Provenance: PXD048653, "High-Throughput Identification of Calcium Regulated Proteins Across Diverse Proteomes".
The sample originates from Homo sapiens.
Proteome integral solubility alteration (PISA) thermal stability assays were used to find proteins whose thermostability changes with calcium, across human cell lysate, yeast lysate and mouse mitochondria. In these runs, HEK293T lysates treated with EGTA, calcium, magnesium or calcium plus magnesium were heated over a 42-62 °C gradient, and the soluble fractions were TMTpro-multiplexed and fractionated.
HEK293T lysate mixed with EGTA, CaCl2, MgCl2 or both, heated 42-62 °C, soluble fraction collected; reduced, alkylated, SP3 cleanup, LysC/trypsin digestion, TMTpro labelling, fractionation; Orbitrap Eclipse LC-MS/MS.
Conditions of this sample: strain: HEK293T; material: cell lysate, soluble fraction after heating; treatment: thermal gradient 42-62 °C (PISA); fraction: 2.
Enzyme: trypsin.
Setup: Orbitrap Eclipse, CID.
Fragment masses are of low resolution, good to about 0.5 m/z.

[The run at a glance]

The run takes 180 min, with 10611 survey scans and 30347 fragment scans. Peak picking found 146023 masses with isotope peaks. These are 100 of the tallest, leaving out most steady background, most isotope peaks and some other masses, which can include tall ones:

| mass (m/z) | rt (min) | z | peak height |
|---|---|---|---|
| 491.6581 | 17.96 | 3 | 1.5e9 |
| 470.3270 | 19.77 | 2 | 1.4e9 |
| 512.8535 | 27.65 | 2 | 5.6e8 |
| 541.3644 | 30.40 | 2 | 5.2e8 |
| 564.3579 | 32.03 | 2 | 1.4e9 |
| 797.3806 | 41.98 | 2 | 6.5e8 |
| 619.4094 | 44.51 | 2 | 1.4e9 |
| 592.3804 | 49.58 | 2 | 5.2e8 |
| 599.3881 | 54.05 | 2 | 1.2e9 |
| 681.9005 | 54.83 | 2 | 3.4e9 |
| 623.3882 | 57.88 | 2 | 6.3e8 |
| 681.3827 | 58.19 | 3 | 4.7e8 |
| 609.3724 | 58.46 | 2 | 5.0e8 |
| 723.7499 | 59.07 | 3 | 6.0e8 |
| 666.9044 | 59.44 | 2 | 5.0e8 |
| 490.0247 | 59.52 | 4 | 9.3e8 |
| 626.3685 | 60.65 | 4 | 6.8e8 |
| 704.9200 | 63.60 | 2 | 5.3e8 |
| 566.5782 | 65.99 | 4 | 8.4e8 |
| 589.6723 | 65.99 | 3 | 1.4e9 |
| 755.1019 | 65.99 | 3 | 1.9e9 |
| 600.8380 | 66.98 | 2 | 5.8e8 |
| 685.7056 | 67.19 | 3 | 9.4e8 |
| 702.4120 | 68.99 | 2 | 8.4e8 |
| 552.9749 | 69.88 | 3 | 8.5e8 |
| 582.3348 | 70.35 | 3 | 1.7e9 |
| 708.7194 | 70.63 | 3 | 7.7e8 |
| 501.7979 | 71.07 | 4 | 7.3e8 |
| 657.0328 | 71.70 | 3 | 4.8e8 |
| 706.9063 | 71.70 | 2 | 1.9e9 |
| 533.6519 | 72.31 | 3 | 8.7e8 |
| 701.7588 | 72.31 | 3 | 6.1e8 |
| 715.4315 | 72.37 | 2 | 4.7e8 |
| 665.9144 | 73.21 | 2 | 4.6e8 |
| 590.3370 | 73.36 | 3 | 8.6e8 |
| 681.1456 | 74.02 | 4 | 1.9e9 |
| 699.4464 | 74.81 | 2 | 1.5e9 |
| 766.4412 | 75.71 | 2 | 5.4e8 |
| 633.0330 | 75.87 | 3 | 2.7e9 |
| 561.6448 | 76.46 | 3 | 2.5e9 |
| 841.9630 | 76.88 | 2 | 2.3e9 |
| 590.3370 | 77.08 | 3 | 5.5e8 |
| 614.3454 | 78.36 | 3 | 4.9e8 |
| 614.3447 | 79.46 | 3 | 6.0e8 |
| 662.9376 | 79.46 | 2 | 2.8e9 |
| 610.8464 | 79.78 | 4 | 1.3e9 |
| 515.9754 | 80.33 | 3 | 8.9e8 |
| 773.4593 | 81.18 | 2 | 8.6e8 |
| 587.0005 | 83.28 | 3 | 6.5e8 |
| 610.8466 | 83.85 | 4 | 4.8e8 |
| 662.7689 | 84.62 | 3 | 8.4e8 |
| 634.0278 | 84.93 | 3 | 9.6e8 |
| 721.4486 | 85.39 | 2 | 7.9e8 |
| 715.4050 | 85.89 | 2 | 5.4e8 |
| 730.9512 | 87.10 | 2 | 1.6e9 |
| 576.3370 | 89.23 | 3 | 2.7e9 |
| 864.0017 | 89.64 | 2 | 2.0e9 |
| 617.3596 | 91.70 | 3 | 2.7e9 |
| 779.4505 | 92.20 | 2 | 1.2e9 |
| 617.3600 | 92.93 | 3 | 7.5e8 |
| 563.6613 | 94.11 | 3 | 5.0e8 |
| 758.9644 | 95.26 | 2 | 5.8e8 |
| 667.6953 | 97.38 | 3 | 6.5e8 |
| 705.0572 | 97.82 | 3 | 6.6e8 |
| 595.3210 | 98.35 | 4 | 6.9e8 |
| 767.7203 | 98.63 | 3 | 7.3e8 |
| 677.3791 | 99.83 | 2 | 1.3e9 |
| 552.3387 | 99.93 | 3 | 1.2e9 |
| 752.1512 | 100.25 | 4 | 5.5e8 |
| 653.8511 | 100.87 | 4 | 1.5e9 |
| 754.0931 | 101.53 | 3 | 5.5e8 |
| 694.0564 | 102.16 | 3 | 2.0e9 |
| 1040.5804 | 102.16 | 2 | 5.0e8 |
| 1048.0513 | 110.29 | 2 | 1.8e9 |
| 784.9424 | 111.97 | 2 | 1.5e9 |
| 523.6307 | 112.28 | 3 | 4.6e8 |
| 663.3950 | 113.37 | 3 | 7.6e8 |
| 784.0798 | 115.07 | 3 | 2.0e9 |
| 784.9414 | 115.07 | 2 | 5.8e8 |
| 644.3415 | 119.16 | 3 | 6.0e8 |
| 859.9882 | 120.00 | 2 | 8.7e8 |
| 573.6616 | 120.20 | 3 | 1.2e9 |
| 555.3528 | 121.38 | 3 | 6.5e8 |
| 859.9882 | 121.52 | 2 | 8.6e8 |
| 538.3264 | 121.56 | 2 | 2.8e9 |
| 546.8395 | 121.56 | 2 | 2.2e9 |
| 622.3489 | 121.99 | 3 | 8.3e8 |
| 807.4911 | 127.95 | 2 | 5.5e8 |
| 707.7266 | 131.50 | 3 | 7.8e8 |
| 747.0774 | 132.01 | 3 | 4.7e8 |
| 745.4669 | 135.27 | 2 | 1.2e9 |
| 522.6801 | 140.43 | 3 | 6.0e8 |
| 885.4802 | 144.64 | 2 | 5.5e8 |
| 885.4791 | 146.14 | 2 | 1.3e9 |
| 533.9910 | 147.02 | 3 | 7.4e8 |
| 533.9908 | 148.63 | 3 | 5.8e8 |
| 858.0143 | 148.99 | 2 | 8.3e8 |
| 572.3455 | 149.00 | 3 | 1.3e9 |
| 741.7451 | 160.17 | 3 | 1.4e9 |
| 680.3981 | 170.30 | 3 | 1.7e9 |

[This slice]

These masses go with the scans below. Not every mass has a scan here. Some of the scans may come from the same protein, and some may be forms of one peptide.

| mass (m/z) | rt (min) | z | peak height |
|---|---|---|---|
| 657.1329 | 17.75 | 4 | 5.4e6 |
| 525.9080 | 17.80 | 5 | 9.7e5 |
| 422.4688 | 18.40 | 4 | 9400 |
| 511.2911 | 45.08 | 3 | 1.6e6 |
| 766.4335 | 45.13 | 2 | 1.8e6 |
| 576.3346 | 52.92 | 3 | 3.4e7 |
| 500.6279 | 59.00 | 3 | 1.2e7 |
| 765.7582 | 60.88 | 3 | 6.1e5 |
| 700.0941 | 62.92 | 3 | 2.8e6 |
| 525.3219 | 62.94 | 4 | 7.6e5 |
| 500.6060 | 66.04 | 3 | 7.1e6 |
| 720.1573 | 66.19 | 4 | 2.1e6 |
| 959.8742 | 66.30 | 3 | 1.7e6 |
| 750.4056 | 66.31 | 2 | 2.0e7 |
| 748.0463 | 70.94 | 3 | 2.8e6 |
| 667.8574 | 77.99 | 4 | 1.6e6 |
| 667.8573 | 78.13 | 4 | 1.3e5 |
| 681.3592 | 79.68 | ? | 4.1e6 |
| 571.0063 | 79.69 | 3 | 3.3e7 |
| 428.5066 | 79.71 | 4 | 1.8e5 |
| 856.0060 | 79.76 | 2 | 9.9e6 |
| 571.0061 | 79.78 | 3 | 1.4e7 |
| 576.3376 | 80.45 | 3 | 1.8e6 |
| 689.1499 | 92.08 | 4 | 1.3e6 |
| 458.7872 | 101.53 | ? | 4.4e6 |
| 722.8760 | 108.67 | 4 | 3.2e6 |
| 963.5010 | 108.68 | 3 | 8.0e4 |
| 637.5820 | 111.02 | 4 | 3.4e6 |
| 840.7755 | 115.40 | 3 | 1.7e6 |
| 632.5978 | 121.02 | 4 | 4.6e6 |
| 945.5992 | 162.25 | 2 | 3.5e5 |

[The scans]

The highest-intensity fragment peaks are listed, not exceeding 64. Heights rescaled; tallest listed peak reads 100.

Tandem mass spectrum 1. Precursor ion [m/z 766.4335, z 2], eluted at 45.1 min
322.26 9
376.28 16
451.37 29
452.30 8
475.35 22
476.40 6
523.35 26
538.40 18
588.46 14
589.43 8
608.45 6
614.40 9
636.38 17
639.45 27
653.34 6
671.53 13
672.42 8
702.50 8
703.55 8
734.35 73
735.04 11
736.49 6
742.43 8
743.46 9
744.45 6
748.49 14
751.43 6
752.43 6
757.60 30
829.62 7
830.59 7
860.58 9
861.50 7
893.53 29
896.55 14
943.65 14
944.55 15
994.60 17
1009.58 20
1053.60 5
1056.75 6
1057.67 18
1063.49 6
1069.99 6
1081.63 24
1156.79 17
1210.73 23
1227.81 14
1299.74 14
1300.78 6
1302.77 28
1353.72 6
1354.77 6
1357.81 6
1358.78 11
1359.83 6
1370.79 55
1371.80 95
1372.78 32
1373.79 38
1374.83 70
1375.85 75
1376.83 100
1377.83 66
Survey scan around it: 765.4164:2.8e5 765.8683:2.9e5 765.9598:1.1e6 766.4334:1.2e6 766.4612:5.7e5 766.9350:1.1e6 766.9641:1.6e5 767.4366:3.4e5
Peptide: [TMTpro]-W[Dioxidation]LQETSK[TMTpro]
Posterior probability: 90%
Fragment ions: 757.60 precursor-H2O^2, 893.53 b4, 451.37 y1, 639.45 y3, 523.35 b1, 1081.63 b6, 1009.58 y6, 538.40 y2, 636.38 b2, 994.60 b5, 896.55 y5, 452.30 y1+i, 736.49 a3, 608.45 a2, 751.43 y4-NH3, 1063.49 b6-H2O, 1053.60 a6

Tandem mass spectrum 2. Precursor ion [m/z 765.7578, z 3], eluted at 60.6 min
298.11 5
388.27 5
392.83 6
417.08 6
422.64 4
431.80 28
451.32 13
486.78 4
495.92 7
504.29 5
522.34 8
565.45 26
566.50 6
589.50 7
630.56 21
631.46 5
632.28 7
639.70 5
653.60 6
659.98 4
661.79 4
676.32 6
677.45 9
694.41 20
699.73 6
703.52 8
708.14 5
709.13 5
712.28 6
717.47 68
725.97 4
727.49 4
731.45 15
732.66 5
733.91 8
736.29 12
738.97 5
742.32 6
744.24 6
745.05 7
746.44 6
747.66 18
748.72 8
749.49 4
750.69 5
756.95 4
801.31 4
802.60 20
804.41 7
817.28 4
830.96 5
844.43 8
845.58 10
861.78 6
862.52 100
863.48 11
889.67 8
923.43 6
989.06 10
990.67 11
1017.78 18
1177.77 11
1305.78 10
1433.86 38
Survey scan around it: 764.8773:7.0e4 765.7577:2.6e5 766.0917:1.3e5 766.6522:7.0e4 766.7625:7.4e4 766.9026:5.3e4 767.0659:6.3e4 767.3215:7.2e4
Peptide: [TMTpro]-LLVTASQC[Carbamidomethyl]QQPAENK[TMTpro]
Posterior probability: 99%
Fragment ions: 862.52 y5, 717.47 b10^2, 1433.86 b10, 431.80 y5^2, 565.45 y2, 630.56 b3, 802.60 b5, 694.41 y3, 747.66 y10^2, 1017.78 b7, 731.45 b4, 451.32 y1, 990.67 y6, 863.48 y5+i, 1177.77 b8, 845.58 y5-NH3, 1305.78 b9, 677.45 y3-NH3, 889.67 b6, 589.50 b8^2, 495.92 y6^2, 566.50 y2+i, 653.60 b9^2, 631.46 b3+i, 756.95 b11-H2O^2

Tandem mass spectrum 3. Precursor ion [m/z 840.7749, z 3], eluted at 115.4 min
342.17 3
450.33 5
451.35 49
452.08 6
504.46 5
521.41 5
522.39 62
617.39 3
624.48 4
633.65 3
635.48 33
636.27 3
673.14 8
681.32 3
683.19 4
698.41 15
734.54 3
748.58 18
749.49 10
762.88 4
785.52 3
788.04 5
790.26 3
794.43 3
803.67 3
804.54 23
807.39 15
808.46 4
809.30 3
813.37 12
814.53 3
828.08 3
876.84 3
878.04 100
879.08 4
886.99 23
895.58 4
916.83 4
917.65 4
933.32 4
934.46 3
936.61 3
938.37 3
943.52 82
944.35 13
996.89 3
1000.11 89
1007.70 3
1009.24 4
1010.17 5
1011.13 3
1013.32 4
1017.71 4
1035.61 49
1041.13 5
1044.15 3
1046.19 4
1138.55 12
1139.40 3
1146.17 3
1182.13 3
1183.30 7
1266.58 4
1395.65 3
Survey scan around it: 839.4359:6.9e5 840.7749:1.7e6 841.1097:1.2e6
Peptide: [TMTpro]-TDDLTC[Carbamidomethyl]QQEETFLLAK[TMTpro]
Posterior probability: 99%
Fragment ions: 1000.11 b14^2, 522.39 y2, 1035.61 b15^2, 451.35 y1, 635.48 y3, 804.54 b11-H2O^2, 748.58 y4, 698.41 b9^2, 813.37 b11^2, 1138.55 b7, 521.41 b2, 1266.58 b8, 762.88 b10^2, 895.58 y5, 1395.65 b9, 1139.40 b7+i

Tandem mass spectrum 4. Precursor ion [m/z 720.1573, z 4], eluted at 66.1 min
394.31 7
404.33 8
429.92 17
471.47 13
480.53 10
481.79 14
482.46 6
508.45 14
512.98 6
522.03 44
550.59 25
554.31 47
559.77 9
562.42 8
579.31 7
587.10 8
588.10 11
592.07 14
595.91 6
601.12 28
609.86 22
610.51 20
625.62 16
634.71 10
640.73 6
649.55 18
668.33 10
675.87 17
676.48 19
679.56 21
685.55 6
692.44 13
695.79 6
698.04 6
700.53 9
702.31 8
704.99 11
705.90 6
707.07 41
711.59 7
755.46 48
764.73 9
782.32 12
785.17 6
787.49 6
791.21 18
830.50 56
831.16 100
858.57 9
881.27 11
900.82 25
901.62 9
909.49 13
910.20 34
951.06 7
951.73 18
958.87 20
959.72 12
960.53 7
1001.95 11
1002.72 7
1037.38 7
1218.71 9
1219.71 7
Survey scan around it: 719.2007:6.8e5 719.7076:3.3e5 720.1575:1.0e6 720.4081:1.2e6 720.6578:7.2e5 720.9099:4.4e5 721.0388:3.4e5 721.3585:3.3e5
Peptide: [TMTpro]-VTGPQATTGTPLVTMRPASQAGK[TMTpro]
Posterior probability: 99%
Fragment ions: 830.50 y13^2, 755.46 b13-H2O^2, 554.31 y13^3, 522.03 y12^3, 958.87 b16^2, 649.55 b11-H2O^2, 675.87 y10^2, 625.62 y9^2, 481.79 y7^2, 508.45 y2, 909.49 y15^2, 782.32 y12^2, 881.27 y14^2, 1218.71 b10, 764.73 b13^2, 858.57 b6, 562.42 b3, 404.33 b1, 951.06 y16-H2O^2, 1219.71 b10+i, 579.31 y3, 787.49 b5, 698.04 y18^3

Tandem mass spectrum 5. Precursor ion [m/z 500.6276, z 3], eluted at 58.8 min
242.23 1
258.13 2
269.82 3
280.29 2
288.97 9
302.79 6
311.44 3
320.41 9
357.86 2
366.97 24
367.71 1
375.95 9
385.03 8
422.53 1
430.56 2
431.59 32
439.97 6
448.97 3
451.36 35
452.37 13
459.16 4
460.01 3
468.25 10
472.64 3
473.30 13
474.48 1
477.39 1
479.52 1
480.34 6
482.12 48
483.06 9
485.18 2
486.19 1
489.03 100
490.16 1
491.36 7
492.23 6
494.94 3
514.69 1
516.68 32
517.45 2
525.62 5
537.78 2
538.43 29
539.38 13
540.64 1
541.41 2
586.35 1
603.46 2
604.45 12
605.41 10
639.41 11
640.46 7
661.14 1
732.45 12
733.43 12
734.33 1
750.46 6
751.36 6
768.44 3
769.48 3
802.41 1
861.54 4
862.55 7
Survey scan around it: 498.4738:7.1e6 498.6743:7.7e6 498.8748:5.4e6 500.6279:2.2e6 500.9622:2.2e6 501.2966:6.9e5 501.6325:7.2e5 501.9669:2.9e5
Against scan 1, the neutral mass is about 31.99 Da lighter. The peaks in common include that scan's y1, y2 and y3. Shifted by that mass: that scan's b1 to 491.36, b2 to 604.45, b4 to 861.54.
Peptide: [TMTpro]-WLQETSK[TMTpro]
Posterior probability: 99%
Fragment ions: 482.12 b5^2, 451.36 y1, 431.59 b4^2, 538.43 y2, 366.97 b3^2, 452.37 y1+i, 539.38 y2+i, 604.45 b2, 732.45 b3, 639.41 y3, 320.41 y3^2, 375.95 y4-H2O^2, 385.03 y4^2, 491.36 b1, 750.46 y4-H2O, 861.54 b4, 768.44 y4, 269.82 y2^2, 448.97 y5^2

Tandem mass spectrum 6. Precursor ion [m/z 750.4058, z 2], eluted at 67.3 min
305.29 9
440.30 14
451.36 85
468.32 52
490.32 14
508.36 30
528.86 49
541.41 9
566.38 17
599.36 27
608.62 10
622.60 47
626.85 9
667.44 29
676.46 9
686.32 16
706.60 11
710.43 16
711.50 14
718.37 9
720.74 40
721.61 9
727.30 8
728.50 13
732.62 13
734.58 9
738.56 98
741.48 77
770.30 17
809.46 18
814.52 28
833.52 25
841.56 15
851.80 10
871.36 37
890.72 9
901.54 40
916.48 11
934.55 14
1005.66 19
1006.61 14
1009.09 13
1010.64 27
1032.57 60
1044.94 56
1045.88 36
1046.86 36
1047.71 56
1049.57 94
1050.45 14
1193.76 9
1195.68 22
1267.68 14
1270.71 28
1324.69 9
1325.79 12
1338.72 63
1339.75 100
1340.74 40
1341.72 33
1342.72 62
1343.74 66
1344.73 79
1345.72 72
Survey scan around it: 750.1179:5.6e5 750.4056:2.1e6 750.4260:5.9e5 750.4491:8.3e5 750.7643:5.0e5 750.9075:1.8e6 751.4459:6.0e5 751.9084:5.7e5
Peptide: [TMTpro]-YMSFTDK[TMTpro]
Posterior probability: 99%
Fragment ions: 1049.57 b6, 451.36 y1, 741.48 precursor-H2O^2, 1032.57 y6, 468.32 b1, 901.54 y5, 667.44 y3, 814.52 y4, 599.36 b2, 833.52 b4, 566.38 y2, 686.32 b3, 440.30 a1, 934.55 b5, 1050.45 b6+i, 916.48 b5-H2O

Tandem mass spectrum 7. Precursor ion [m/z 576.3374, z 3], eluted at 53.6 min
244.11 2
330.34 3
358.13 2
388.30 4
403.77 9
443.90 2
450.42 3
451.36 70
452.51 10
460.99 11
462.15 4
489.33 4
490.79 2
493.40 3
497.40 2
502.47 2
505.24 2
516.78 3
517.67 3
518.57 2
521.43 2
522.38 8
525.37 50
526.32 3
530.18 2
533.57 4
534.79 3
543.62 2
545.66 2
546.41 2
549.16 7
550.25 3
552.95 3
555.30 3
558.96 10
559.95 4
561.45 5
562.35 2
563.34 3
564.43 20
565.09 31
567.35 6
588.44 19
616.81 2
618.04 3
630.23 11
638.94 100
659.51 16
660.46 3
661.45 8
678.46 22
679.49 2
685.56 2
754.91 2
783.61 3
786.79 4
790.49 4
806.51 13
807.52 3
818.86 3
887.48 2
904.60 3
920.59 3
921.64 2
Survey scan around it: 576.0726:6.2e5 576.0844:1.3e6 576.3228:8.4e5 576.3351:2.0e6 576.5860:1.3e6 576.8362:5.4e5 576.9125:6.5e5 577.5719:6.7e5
Peptide: [TMTpro]-ALVAM[Oxidation]NENLK[TMTpro]
Posterior probability: 99%
Fragment ions: 638.94 b9^2, 451.36 y1, 525.37 b7^2, 678.46 y3, 564.43 y2, 588.44 b3, 659.51 b4, 806.51 b5, 460.99 b6^2, 452.51 y1+i, 403.77 b5^2, 661.45 y3-NH3, 489.33 b2, 790.49 y4-NH3, 920.59 b6, 679.49 y3+i

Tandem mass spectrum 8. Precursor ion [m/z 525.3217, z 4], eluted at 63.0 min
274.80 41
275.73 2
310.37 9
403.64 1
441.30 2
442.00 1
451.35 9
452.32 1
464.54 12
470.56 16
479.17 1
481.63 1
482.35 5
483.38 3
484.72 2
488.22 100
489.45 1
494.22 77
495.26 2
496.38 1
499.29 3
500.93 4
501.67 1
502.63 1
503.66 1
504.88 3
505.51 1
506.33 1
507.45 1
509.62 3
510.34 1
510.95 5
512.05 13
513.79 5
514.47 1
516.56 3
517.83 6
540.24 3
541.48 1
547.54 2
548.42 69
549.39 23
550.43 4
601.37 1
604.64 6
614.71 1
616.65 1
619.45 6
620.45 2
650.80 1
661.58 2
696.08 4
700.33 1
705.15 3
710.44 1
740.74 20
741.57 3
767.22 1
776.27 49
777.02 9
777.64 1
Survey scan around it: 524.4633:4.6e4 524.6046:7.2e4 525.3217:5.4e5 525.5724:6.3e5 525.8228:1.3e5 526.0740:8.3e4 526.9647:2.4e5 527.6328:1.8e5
Peptide: [TMTpro]-LDK[TMTpro]LENSAAPK[TMTpro]
Posterior probability: 99%
Fragment ions: 548.42 y2, 776.27 b9^2, 274.80 y2^2, 549.39 y2+i, 740.74 b8^2, 451.35 y1, 310.37 y3^2, 604.64 b5^2, 619.45 y3, 510.95 y7^2, 705.15 b7^2, 661.58 b6^2, 620.45 y3+i, 452.32 y1+i

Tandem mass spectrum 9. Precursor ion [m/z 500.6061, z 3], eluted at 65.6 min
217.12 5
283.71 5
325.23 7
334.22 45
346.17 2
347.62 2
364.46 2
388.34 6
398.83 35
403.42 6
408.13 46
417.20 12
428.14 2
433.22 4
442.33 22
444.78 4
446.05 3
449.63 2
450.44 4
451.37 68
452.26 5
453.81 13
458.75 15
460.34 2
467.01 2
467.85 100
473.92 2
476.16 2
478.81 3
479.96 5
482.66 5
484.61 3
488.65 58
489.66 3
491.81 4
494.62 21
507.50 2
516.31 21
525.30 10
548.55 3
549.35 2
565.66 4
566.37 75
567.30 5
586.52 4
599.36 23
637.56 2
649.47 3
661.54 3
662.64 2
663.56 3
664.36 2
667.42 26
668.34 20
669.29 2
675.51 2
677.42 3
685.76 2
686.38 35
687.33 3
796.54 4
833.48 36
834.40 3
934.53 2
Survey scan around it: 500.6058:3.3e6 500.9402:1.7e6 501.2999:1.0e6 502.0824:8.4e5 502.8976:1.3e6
Same neutral mass as scan 6, in a different charge state, but 2 min earlier. The peaks in common include that scan's b2, b3, b4, b5, y1, y2 and y3.
Peptide: [TMTpro]-YMSFTDK[TMTpro]
Posterior probability: 99%
Fragment ions: 467.85 b5^2, 566.37 y2, 451.37 y1, 408.13 y4^2 or b4-H2O^2, 334.22 y3^2, 833.48 b4, 398.83 y4-H2O^2, 686.38 b3, 667.42 y3, 599.36 b2, 442.33 y5-H2O^2, 516.31 b6-H2O^2, 494.62 precursor-H2O^3, 458.75 b5-H2O^2, 417.20 b4^2, 525.30 b6^2, 283.71 y2^2, 452.26 y1+i, 567.30 y2+i, 834.40 b4+i, 649.47 y3-H2O, 687.33 b3+i, 934.53 b5

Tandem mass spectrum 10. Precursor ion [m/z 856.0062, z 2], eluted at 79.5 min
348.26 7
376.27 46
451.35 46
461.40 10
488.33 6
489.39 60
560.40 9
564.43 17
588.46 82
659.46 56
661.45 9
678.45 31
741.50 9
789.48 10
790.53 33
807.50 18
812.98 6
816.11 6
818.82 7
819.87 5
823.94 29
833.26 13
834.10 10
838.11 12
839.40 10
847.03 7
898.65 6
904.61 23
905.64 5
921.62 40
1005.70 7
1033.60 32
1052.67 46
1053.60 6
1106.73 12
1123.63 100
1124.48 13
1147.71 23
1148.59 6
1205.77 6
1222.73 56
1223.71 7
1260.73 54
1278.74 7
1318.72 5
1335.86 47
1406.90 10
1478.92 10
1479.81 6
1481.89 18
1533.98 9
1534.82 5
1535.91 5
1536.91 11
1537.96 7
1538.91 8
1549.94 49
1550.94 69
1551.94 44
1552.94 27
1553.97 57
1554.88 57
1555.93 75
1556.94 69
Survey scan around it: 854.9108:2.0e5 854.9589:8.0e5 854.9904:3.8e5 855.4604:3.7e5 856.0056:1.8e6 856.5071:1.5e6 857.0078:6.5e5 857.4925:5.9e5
Against scan 7, the neutral mass is about 15.99 Da lighter. Shared peaks include that scan's b2, b3, b4, y1, y2 and y3. Moved by the same mass: scan 7's b5 to 790.53, b6 to 904.61.
Peptide: [TMTpro]-ALVAMNENLK[TMTpro]
Posterior probability: 99%
Fragment ions: 1123.63 y7, 588.46 b3, 489.39 b2, 1222.73 y8, 659.46 b4, 1260.73 b9, 1335.86 y9, 1052.67 y6, 376.27 b1, 451.35 y1, 921.62 y5, 790.53 b5, 1033.60 b7, 678.45 y3, 1147.71 b8, 904.61 b6, 807.50 y4, 564.43 y2, 1124.48 y7+i, 1106.73 y7-NH3, 461.40 a2, 789.48 y4-H2O, 560.40 a3, 661.45 y3-NH3, 847.03 precursor-H2O^2, 1223.71 y8+i, 348.26 a1, 1005.70 a7, 1205.77 y8-NH3, 1053.60 y6+i, 1148.59 b8+i, 905.64 b6+i, 1318.72 y9-NH3

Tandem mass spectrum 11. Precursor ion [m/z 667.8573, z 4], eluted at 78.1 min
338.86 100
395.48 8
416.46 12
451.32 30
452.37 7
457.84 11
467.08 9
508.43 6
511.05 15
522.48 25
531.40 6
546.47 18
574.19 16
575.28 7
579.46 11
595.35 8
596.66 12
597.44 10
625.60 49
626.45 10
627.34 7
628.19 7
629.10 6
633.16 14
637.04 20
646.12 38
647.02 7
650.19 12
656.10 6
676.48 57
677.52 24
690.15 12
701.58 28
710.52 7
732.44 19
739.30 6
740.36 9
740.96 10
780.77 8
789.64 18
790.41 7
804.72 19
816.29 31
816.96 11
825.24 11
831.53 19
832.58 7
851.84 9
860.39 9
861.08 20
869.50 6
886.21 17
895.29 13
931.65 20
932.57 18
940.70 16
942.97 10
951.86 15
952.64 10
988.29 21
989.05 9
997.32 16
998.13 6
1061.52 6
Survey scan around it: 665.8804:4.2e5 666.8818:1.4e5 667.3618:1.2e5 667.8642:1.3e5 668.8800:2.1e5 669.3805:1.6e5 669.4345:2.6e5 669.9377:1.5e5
Peptide: [TMTpro]-QLGEVTEQTEGTAAC[Carbamidomethyl]IPQK[TMTpro]
Posterior probability: 99%
Fragment ions: 338.86 y3^2, 676.48 y3, 625.60 y9^2, 646.12 b9^2, 816.29 b13-H2O^2, 451.32 y1, 701.58 b10-H2O^2, 677.52 y3+i, 931.65 b15-H2O^2 or y5-H2O, 637.04 b9-H2O^2, 732.44 b4, 831.53 b5, 804.72 y12^2, 546.47 b2 or y7^2, 789.64 y4 or b12^2, 940.70 b15^2, 997.32 b16^2, 511.05 y6^2, 690.15 y10^2, 579.46 y2, 825.24 b13^2, 740.36 y11^2, 395.48 y4^2, 595.35 b8^2, 832.58 b5+i, 452.37 y1+i, 710.52 b10^2, 1061.52 b7

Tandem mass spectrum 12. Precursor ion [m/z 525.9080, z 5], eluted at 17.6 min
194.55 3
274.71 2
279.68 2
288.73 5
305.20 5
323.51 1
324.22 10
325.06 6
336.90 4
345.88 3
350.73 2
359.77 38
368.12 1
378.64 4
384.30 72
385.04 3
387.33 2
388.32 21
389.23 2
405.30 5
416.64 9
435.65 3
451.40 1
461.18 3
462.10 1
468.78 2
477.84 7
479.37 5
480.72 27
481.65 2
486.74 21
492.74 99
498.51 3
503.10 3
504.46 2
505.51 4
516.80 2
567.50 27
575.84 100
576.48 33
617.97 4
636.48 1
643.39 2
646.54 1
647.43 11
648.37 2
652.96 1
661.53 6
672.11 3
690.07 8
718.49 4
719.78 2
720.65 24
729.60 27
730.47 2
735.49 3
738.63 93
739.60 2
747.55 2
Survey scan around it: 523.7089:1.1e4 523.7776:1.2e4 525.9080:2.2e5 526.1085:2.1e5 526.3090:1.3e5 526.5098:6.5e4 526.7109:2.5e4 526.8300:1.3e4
Peptide: [TMTpro]-SSPAAK[TMTpro]PGSTPSRPSSAK[TMTpro]
Posterior probability: 99%
Fragment ions: 575.84 b6^2, 492.74 y12^3, 738.63 y12^2, 359.77 b5^2, 576.48 b3, 567.50 y8^2, 729.60 y12-H2O^2, 647.43 b4, 324.22 b4^2, 690.07 y11^2, 661.53 y10^2, 479.37 b2, 617.97 y9^2, 718.49 b5, 648.37 b4+i

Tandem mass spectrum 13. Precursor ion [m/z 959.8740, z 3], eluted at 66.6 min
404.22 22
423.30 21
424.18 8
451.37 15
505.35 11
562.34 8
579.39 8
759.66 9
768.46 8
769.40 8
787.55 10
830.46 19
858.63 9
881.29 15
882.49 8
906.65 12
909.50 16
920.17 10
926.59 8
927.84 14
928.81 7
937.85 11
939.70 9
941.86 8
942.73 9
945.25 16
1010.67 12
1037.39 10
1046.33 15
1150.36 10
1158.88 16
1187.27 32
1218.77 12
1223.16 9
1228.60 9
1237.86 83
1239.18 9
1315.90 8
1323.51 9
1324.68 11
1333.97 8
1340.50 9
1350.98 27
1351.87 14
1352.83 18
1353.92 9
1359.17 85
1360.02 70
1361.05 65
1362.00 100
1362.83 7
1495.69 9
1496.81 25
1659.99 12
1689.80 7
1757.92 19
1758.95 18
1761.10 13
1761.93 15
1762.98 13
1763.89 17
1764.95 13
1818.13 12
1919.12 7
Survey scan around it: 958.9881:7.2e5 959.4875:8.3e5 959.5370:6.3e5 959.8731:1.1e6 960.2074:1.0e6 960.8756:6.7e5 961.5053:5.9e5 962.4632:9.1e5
Same neutral mass as scan 4, at another charge. Shared peaks include scan 4's b1, b5, b6, b10, y3, y14^2 and y15^2.
Peptide: [TMTpro]-VTGPQATTGTPLVTMRPASQAGK[TMTpro]
Posterior probability: 99%
Fragment ions: 1237.86 y22^2, 1187.27 y21^2, 1350.98 y10, 404.22 b1, 1158.88 y20^2, 909.50 y15^2, 881.29 y14^2, 1046.33 y18^2, 451.37 y1, 1761.93 y14+i, 1351.87 y10+i, 1761.10 y14, 1818.13 y15, 1010.67 y17^2, 1218.77 b10, 1659.99 y13, 505.35 b2, 1150.36 b20^2, 787.55 b5, 858.63 b6, 942.73 b7-NH3, 1315.90 b11, 769.40 b5-H2O, 579.39 y3, 1919.12 y16

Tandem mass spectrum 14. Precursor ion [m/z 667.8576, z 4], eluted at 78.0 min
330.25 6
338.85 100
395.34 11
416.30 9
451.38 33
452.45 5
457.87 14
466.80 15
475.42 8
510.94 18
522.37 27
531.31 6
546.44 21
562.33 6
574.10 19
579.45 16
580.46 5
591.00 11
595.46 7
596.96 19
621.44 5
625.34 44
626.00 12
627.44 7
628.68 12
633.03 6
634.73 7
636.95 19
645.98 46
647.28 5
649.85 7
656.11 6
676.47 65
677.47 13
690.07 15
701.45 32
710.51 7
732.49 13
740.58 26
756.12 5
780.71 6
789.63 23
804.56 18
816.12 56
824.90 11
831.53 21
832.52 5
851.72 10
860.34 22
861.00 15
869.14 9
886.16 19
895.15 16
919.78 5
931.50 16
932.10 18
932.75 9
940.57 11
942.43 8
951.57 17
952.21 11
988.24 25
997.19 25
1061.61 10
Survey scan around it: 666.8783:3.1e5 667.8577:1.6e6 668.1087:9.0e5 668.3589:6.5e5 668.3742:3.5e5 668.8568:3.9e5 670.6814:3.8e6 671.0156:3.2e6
Same precursor as scan 11 and at about the same time. The peaks in common include scan 11's y3, y3^2, y4^2, y6^2, y9^2, y10^2, y11^2 and y12^2.
Peptide: [TMTpro]-QLGEVTEQTEGTAAC[Carbamidomethyl]IPQK[TMTpro]
Posterior probability: 99%
Fragment ions: 338.85 y3^2, 676.47 y3, 816.12 b13-H2O^2, 645.98 b9^2, 625.34 y9^2, 451.38 y1, 701.45 b10-H2O^2, 740.58 y11^2, 988.24 b16-H2O^2, 997.19 b16^2, 789.63 y4 or b12^2, 831.53 b5, 546.44 b2, 636.95 b9-H2O^2, 596.96 y8^2, 510.94 y6^2, 804.56 y12^2, 931.50 b15-H2O^2 or y5-H2O, 579.45 y2, 690.07 y10^2, 677.47 y3+i, 732.49 b4, 395.34 y4^2, 940.57 b15^2, 824.90 b13^2, 851.72 b14-H2O^2, 1061.61 b7, 869.14 y13^2, 475.42 y5^2, 710.51 b10^2, 562.33 y2-NH3, 580.46 y2+i, 919.78 y14^2, 452.45 y1+i, 832.52 b5+i

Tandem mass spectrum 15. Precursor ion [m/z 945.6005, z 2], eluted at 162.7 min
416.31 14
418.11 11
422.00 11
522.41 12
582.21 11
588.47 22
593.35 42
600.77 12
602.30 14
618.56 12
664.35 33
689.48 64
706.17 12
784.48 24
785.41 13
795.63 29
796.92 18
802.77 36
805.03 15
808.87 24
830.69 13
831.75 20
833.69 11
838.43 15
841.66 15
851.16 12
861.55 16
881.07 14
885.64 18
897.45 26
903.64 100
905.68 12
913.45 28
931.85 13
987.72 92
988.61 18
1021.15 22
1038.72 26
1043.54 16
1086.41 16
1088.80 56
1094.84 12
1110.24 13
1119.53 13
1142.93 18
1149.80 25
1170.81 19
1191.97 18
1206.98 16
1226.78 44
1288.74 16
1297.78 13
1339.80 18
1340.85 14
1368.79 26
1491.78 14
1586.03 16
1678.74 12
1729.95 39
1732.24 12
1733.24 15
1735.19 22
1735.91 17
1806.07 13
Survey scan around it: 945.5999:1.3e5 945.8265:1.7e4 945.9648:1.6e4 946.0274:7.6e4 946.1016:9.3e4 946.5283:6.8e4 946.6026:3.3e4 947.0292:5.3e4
Peptide: [TMTpro]-PLSSLTPLIAAAK[TMTpro]
Posterior probability: 99%
Fragment ions: 903.64 b6, 987.72 y7, 689.48 b4, 1088.80 y8, 1226.78 b9, 593.35 y3, 664.35 y4, 1368.79 b11, 784.48 b5-H2O, 988.61 y7+i, 885.64 b6-H2O, 1288.74 y10, 602.30 b3, 1297.78 b10, 785.41 b5-H2O+i, 522.41 y2

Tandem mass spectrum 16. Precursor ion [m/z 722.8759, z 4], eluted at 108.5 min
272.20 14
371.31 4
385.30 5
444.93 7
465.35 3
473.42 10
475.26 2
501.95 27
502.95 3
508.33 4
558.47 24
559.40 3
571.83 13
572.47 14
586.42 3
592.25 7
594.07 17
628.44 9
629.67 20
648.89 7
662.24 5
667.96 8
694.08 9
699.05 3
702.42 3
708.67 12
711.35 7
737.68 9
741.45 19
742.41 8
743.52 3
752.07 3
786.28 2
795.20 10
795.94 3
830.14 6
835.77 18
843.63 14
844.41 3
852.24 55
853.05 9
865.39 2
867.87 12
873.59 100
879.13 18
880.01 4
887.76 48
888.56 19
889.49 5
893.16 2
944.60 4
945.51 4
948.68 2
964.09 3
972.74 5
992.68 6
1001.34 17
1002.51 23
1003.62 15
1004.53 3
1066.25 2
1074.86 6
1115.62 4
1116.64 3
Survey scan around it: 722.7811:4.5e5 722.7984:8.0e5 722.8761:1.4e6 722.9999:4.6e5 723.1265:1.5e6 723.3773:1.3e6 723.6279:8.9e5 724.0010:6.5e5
Peptide: [TMTpro]-C[Carbamidomethyl]YLFGGLANDSEDPK[TMTpro]NNIPR
Posterior probability: 99%
Fragment ions: 852.24 y12^2, 887.76 y13^2, 501.95 b6^2, 558.47 b7^2, 1002.51 b6, 629.67 y8^2 or y14^3, 741.45 b3, 1001.34 y16^2, 594.07 b8^2, 1003.62 b6+i, 272.20 y2, 571.83 y7^2, 708.67 b10^2, 795.20 y11^2, 473.42 b5^2, 628.44 b2, 737.68 y10^2, 694.08 y9^2, 742.41 b3+i, 385.30 y3, 972.74 y15^2, 1115.62 b7, 945.51 b5, 465.35 b1, 752.07 b11^2, 1116.64 b7+i

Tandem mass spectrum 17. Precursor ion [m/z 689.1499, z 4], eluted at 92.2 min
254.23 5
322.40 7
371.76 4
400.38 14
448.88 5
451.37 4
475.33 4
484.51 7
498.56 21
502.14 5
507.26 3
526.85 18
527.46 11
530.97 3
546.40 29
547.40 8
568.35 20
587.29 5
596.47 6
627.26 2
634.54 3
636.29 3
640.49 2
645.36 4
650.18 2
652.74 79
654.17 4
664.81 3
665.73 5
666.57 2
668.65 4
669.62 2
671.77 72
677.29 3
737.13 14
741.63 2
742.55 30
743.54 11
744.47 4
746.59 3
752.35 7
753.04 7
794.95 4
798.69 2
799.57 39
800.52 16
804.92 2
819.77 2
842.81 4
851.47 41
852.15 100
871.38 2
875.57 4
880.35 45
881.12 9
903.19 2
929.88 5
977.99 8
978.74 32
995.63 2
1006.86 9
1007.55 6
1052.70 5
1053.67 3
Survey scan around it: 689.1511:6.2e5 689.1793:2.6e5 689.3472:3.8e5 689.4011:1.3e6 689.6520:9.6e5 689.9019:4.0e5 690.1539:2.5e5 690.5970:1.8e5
Peptide: [TMTpro]-VAAPVGPVGPTPTVLPM[Oxidation]GAPVPRPR
Posterior probability: 90%
Fragment ions: 652.74 y19^3, 671.77 y20^3, 880.35 y17^2, 851.47 y16^2, 799.57 b6, 742.55 b5, 546.40 b3, 568.35 y16^3, 526.85 b9^2, 800.52 b6+i, 737.13 y22^3, 400.38 b6^2, 743.54 b5+i, 1006.86 y20^2, 977.99 y19^2, 547.40 b3+i, 1052.70 b9, 475.33 b2, 1053.67 b9+i, 995.63 b8

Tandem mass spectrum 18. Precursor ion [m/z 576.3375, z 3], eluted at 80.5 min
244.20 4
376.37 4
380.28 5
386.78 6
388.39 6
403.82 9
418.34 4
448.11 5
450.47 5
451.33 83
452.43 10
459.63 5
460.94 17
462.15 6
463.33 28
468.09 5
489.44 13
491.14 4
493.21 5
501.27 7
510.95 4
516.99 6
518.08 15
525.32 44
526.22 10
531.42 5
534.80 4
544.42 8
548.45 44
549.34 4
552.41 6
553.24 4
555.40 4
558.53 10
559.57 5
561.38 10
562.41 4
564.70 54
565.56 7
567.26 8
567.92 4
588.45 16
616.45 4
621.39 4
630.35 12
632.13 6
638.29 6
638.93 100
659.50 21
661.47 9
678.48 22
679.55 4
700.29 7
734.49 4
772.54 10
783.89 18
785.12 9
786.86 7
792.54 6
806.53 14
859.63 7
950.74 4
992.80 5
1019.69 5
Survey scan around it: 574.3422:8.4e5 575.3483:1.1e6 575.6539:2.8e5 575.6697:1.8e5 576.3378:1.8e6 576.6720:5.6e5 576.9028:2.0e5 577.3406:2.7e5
The same precursor as scan 7, but 27 min later. Shared peaks include scan 7's b5, b5^2, b6^2, b7^2, b9^2, y1, y2 and y3.
Peptide: [TMTpro]-ALVAM[Oxidation]NENLK[TMTpro]
Posterior probability: 98%
Fragment ions: 638.93 b9^2, 451.33 y1, 564.70 y2, 525.32 b7^2, 678.48 y3, 659.50 b4, 460.94 b6^2, 588.45 b3, 806.53 b5, 489.44 b2, 452.43 y1+i, 561.38 y7-H2O^2, 403.82 b5^2, 661.47 y3-NH3, 565.56 y2+i, 679.55 y3+i, 534.80 y6^2, 376.37 b1

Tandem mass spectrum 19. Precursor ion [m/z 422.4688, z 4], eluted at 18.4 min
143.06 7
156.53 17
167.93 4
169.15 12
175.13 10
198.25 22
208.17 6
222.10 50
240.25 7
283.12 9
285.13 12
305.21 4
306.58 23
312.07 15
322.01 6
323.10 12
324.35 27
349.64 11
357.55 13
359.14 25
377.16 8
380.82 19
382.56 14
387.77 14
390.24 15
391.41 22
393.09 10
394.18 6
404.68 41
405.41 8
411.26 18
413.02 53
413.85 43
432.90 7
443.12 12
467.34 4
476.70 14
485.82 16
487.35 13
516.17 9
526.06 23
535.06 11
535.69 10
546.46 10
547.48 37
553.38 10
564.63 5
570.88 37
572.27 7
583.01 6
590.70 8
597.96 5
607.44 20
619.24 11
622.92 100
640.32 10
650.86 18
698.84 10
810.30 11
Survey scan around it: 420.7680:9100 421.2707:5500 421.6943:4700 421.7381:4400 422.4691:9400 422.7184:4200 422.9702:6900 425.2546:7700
Peptide: [TMTpro]-LEAVSHTSDMHR
Posterior probability: 55%
Fragment ions: 622.92 b9^2, 222.10 y3^2, 570.88 y10^2, 547.48 b2, 324.35 y8^3, 485.82 y8^2, 312.07 y2, 390.24 a1, 443.12 y3, 175.13 y1, 535.69 y9^2

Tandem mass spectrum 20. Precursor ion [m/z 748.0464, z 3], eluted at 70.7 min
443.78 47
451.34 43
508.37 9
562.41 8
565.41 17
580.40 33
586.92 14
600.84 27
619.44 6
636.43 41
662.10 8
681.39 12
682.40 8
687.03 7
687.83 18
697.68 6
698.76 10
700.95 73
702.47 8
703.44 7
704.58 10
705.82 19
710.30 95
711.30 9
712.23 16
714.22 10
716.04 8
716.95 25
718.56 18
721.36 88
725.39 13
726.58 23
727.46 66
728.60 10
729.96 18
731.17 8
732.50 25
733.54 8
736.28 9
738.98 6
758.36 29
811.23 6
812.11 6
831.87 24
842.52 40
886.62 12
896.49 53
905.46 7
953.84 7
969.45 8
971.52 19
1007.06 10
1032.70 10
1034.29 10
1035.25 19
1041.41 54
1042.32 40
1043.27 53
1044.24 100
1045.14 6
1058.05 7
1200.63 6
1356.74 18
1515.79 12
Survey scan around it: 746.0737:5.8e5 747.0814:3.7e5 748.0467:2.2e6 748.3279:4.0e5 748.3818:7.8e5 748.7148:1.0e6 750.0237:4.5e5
Peptide: [TMTpro]-RYFDENAAEDFEK[TMTpro]
Posterior probability: 99%
Fragment ions: 700.95 b9^2, 727.46 y3, 896.49 b12^2, 443.78 b4^2, 451.34 y1, 636.43 b8^2, 842.52 y4, 580.40 y2, 758.36 b10^2, 600.84 b7^2, 831.87 b11^2, 971.52 y5, 1356.74 y9, 565.41 b6^2, 886.62 b4, 1515.79 b10, 728.60 y3+i, 736.28 y10^2, 508.37 b5^2, 562.41 y2-H2O, 1200.63 b7

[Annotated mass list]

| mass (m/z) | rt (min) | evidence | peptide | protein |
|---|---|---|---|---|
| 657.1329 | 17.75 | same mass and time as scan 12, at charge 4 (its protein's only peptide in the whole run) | [TMTpro]-SSPAAK[TMTpro]PGSTPSRPSSAK[TMTpro] | MAPRE2 (rests on one peptide) |
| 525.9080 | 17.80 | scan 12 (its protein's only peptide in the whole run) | [TMTpro]-SSPAAK[TMTpro]PGSTPSRPSSAK[TMTpro] | MAPRE2 (rests on one peptide) |
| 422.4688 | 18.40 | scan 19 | [TMTpro]-LEAVSHTSDMHR (uncertain) | CAP1, if the peptide is right |
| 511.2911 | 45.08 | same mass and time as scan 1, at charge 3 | [TMTpro]-W[Dioxidation]LQETSK[TMTpro] | HCFC1 |
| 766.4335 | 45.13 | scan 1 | [TMTpro]-W[Dioxidation]LQETSK[TMTpro] | HCFC1 |
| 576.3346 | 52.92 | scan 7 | [TMTpro]-ALVAM[Oxidation]NENLK[TMTpro] | CCDC93 |
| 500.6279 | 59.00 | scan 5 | [TMTpro]-WLQETSK[TMTpro] | HCFC1 |
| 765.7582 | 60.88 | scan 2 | [TMTpro]-LLVTASQC[Carbamidomethyl]QQPAENK[TMTpro] | CAP1 |
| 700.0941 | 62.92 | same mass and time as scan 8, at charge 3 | [TMTpro]-LDK[TMTpro]LENSAAPK[TMTpro] | SF3B2 |
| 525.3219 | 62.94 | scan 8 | [TMTpro]-LDK[TMTpro]LENSAAPK[TMTpro] | SF3B2 |
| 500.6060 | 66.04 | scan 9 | [TMTpro]-YMSFTDK[TMTpro] | PAK1 |
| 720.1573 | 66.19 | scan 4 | [TMTpro]-VTGPQATTGTPLVTMRPASQAGK[TMTpro] | HCFC1 |
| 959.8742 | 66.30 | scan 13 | [TMTpro]-VTGPQATTGTPLVTMRPASQAGK[TMTpro] | HCFC1 |
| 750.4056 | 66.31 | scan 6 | [TMTpro]-YMSFTDK[TMTpro] | PAK1 |
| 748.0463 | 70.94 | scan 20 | [TMTpro]-RYFDENAAEDFEK[TMTpro] | USP15 |
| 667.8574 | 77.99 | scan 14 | [TMTpro]-QLGEVTEQTEGTAAC[Carbamidomethyl]IPQK[TMTpro] | NBR1 |
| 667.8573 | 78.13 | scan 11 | [TMTpro]-QLGEVTEQTEGTAAC[Carbamidomethyl]IPQK[TMTpro] | NBR1 |
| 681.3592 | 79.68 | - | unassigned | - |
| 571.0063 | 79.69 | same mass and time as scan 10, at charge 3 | [TMTpro]-ALVAMNENLK[TMTpro] | CCDC93 |
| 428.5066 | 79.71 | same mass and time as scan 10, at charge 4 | [TMTpro]-ALVAMNENLK[TMTpro] | CCDC93 |
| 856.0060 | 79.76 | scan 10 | [TMTpro]-ALVAMNENLK[TMTpro] | CCDC93 |
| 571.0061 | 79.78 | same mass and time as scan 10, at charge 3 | [TMTpro]-ALVAMNENLK[TMTpro] | CCDC93 |
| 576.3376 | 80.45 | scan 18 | [TMTpro]-ALVAM[Oxidation]NENLK[TMTpro] | CCDC93 |
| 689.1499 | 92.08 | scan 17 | [TMTpro]-VAAPVGPVGPTPTVLPM[Oxidation]GAPVPRPR | SF3B2 |
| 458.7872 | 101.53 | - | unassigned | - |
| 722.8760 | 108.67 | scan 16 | [TMTpro]-C[Carbamidomethyl]YLFGGLANDSEDPK[TMTpro]NNIPR | HCFC1 |
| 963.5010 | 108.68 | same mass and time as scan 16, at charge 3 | [TMTpro]-C[Carbamidomethyl]YLFGGLANDSEDPK[TMTpro]NNIPR | HCFC1 |
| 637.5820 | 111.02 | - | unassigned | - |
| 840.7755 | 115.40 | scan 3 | [TMTpro]-TDDLTC[Carbamidomethyl]QQEETFLLAK[TMTpro] | NBR1 |
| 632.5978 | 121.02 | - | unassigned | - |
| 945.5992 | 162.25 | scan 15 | [TMTpro]-PLSSLTPLIAAAK[TMTpro] | PAK1 |

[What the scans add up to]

- Scans 1, 4, 5, 13 and 16: 3 peptides of Host cell factor 1 (HCFC1, P51610). These scans cover residues 149-168, 489-511 and 1999-2005 of its 2035 residues.
- Scans 3, 11 and 14: 2 peptides of Next to BRCA1 gene 1 protein (NBR1, Q14596). These scans cover residues 500-515 and 519-537 of its 966 residues.
- Scans 6, 9 and 15: 2 peptides of Serine/threonine-protein kinase PAK 1 (PAK1, Q13153). These scans cover residues 142-148 and 526-538 of its 545 residues.
- Scans 8 and 17: 2 peptides of Splicing factor 3B subunit 2 (SF3B2, Q13435). These scans cover residues 223-247 and 410-420 of its 895 residues.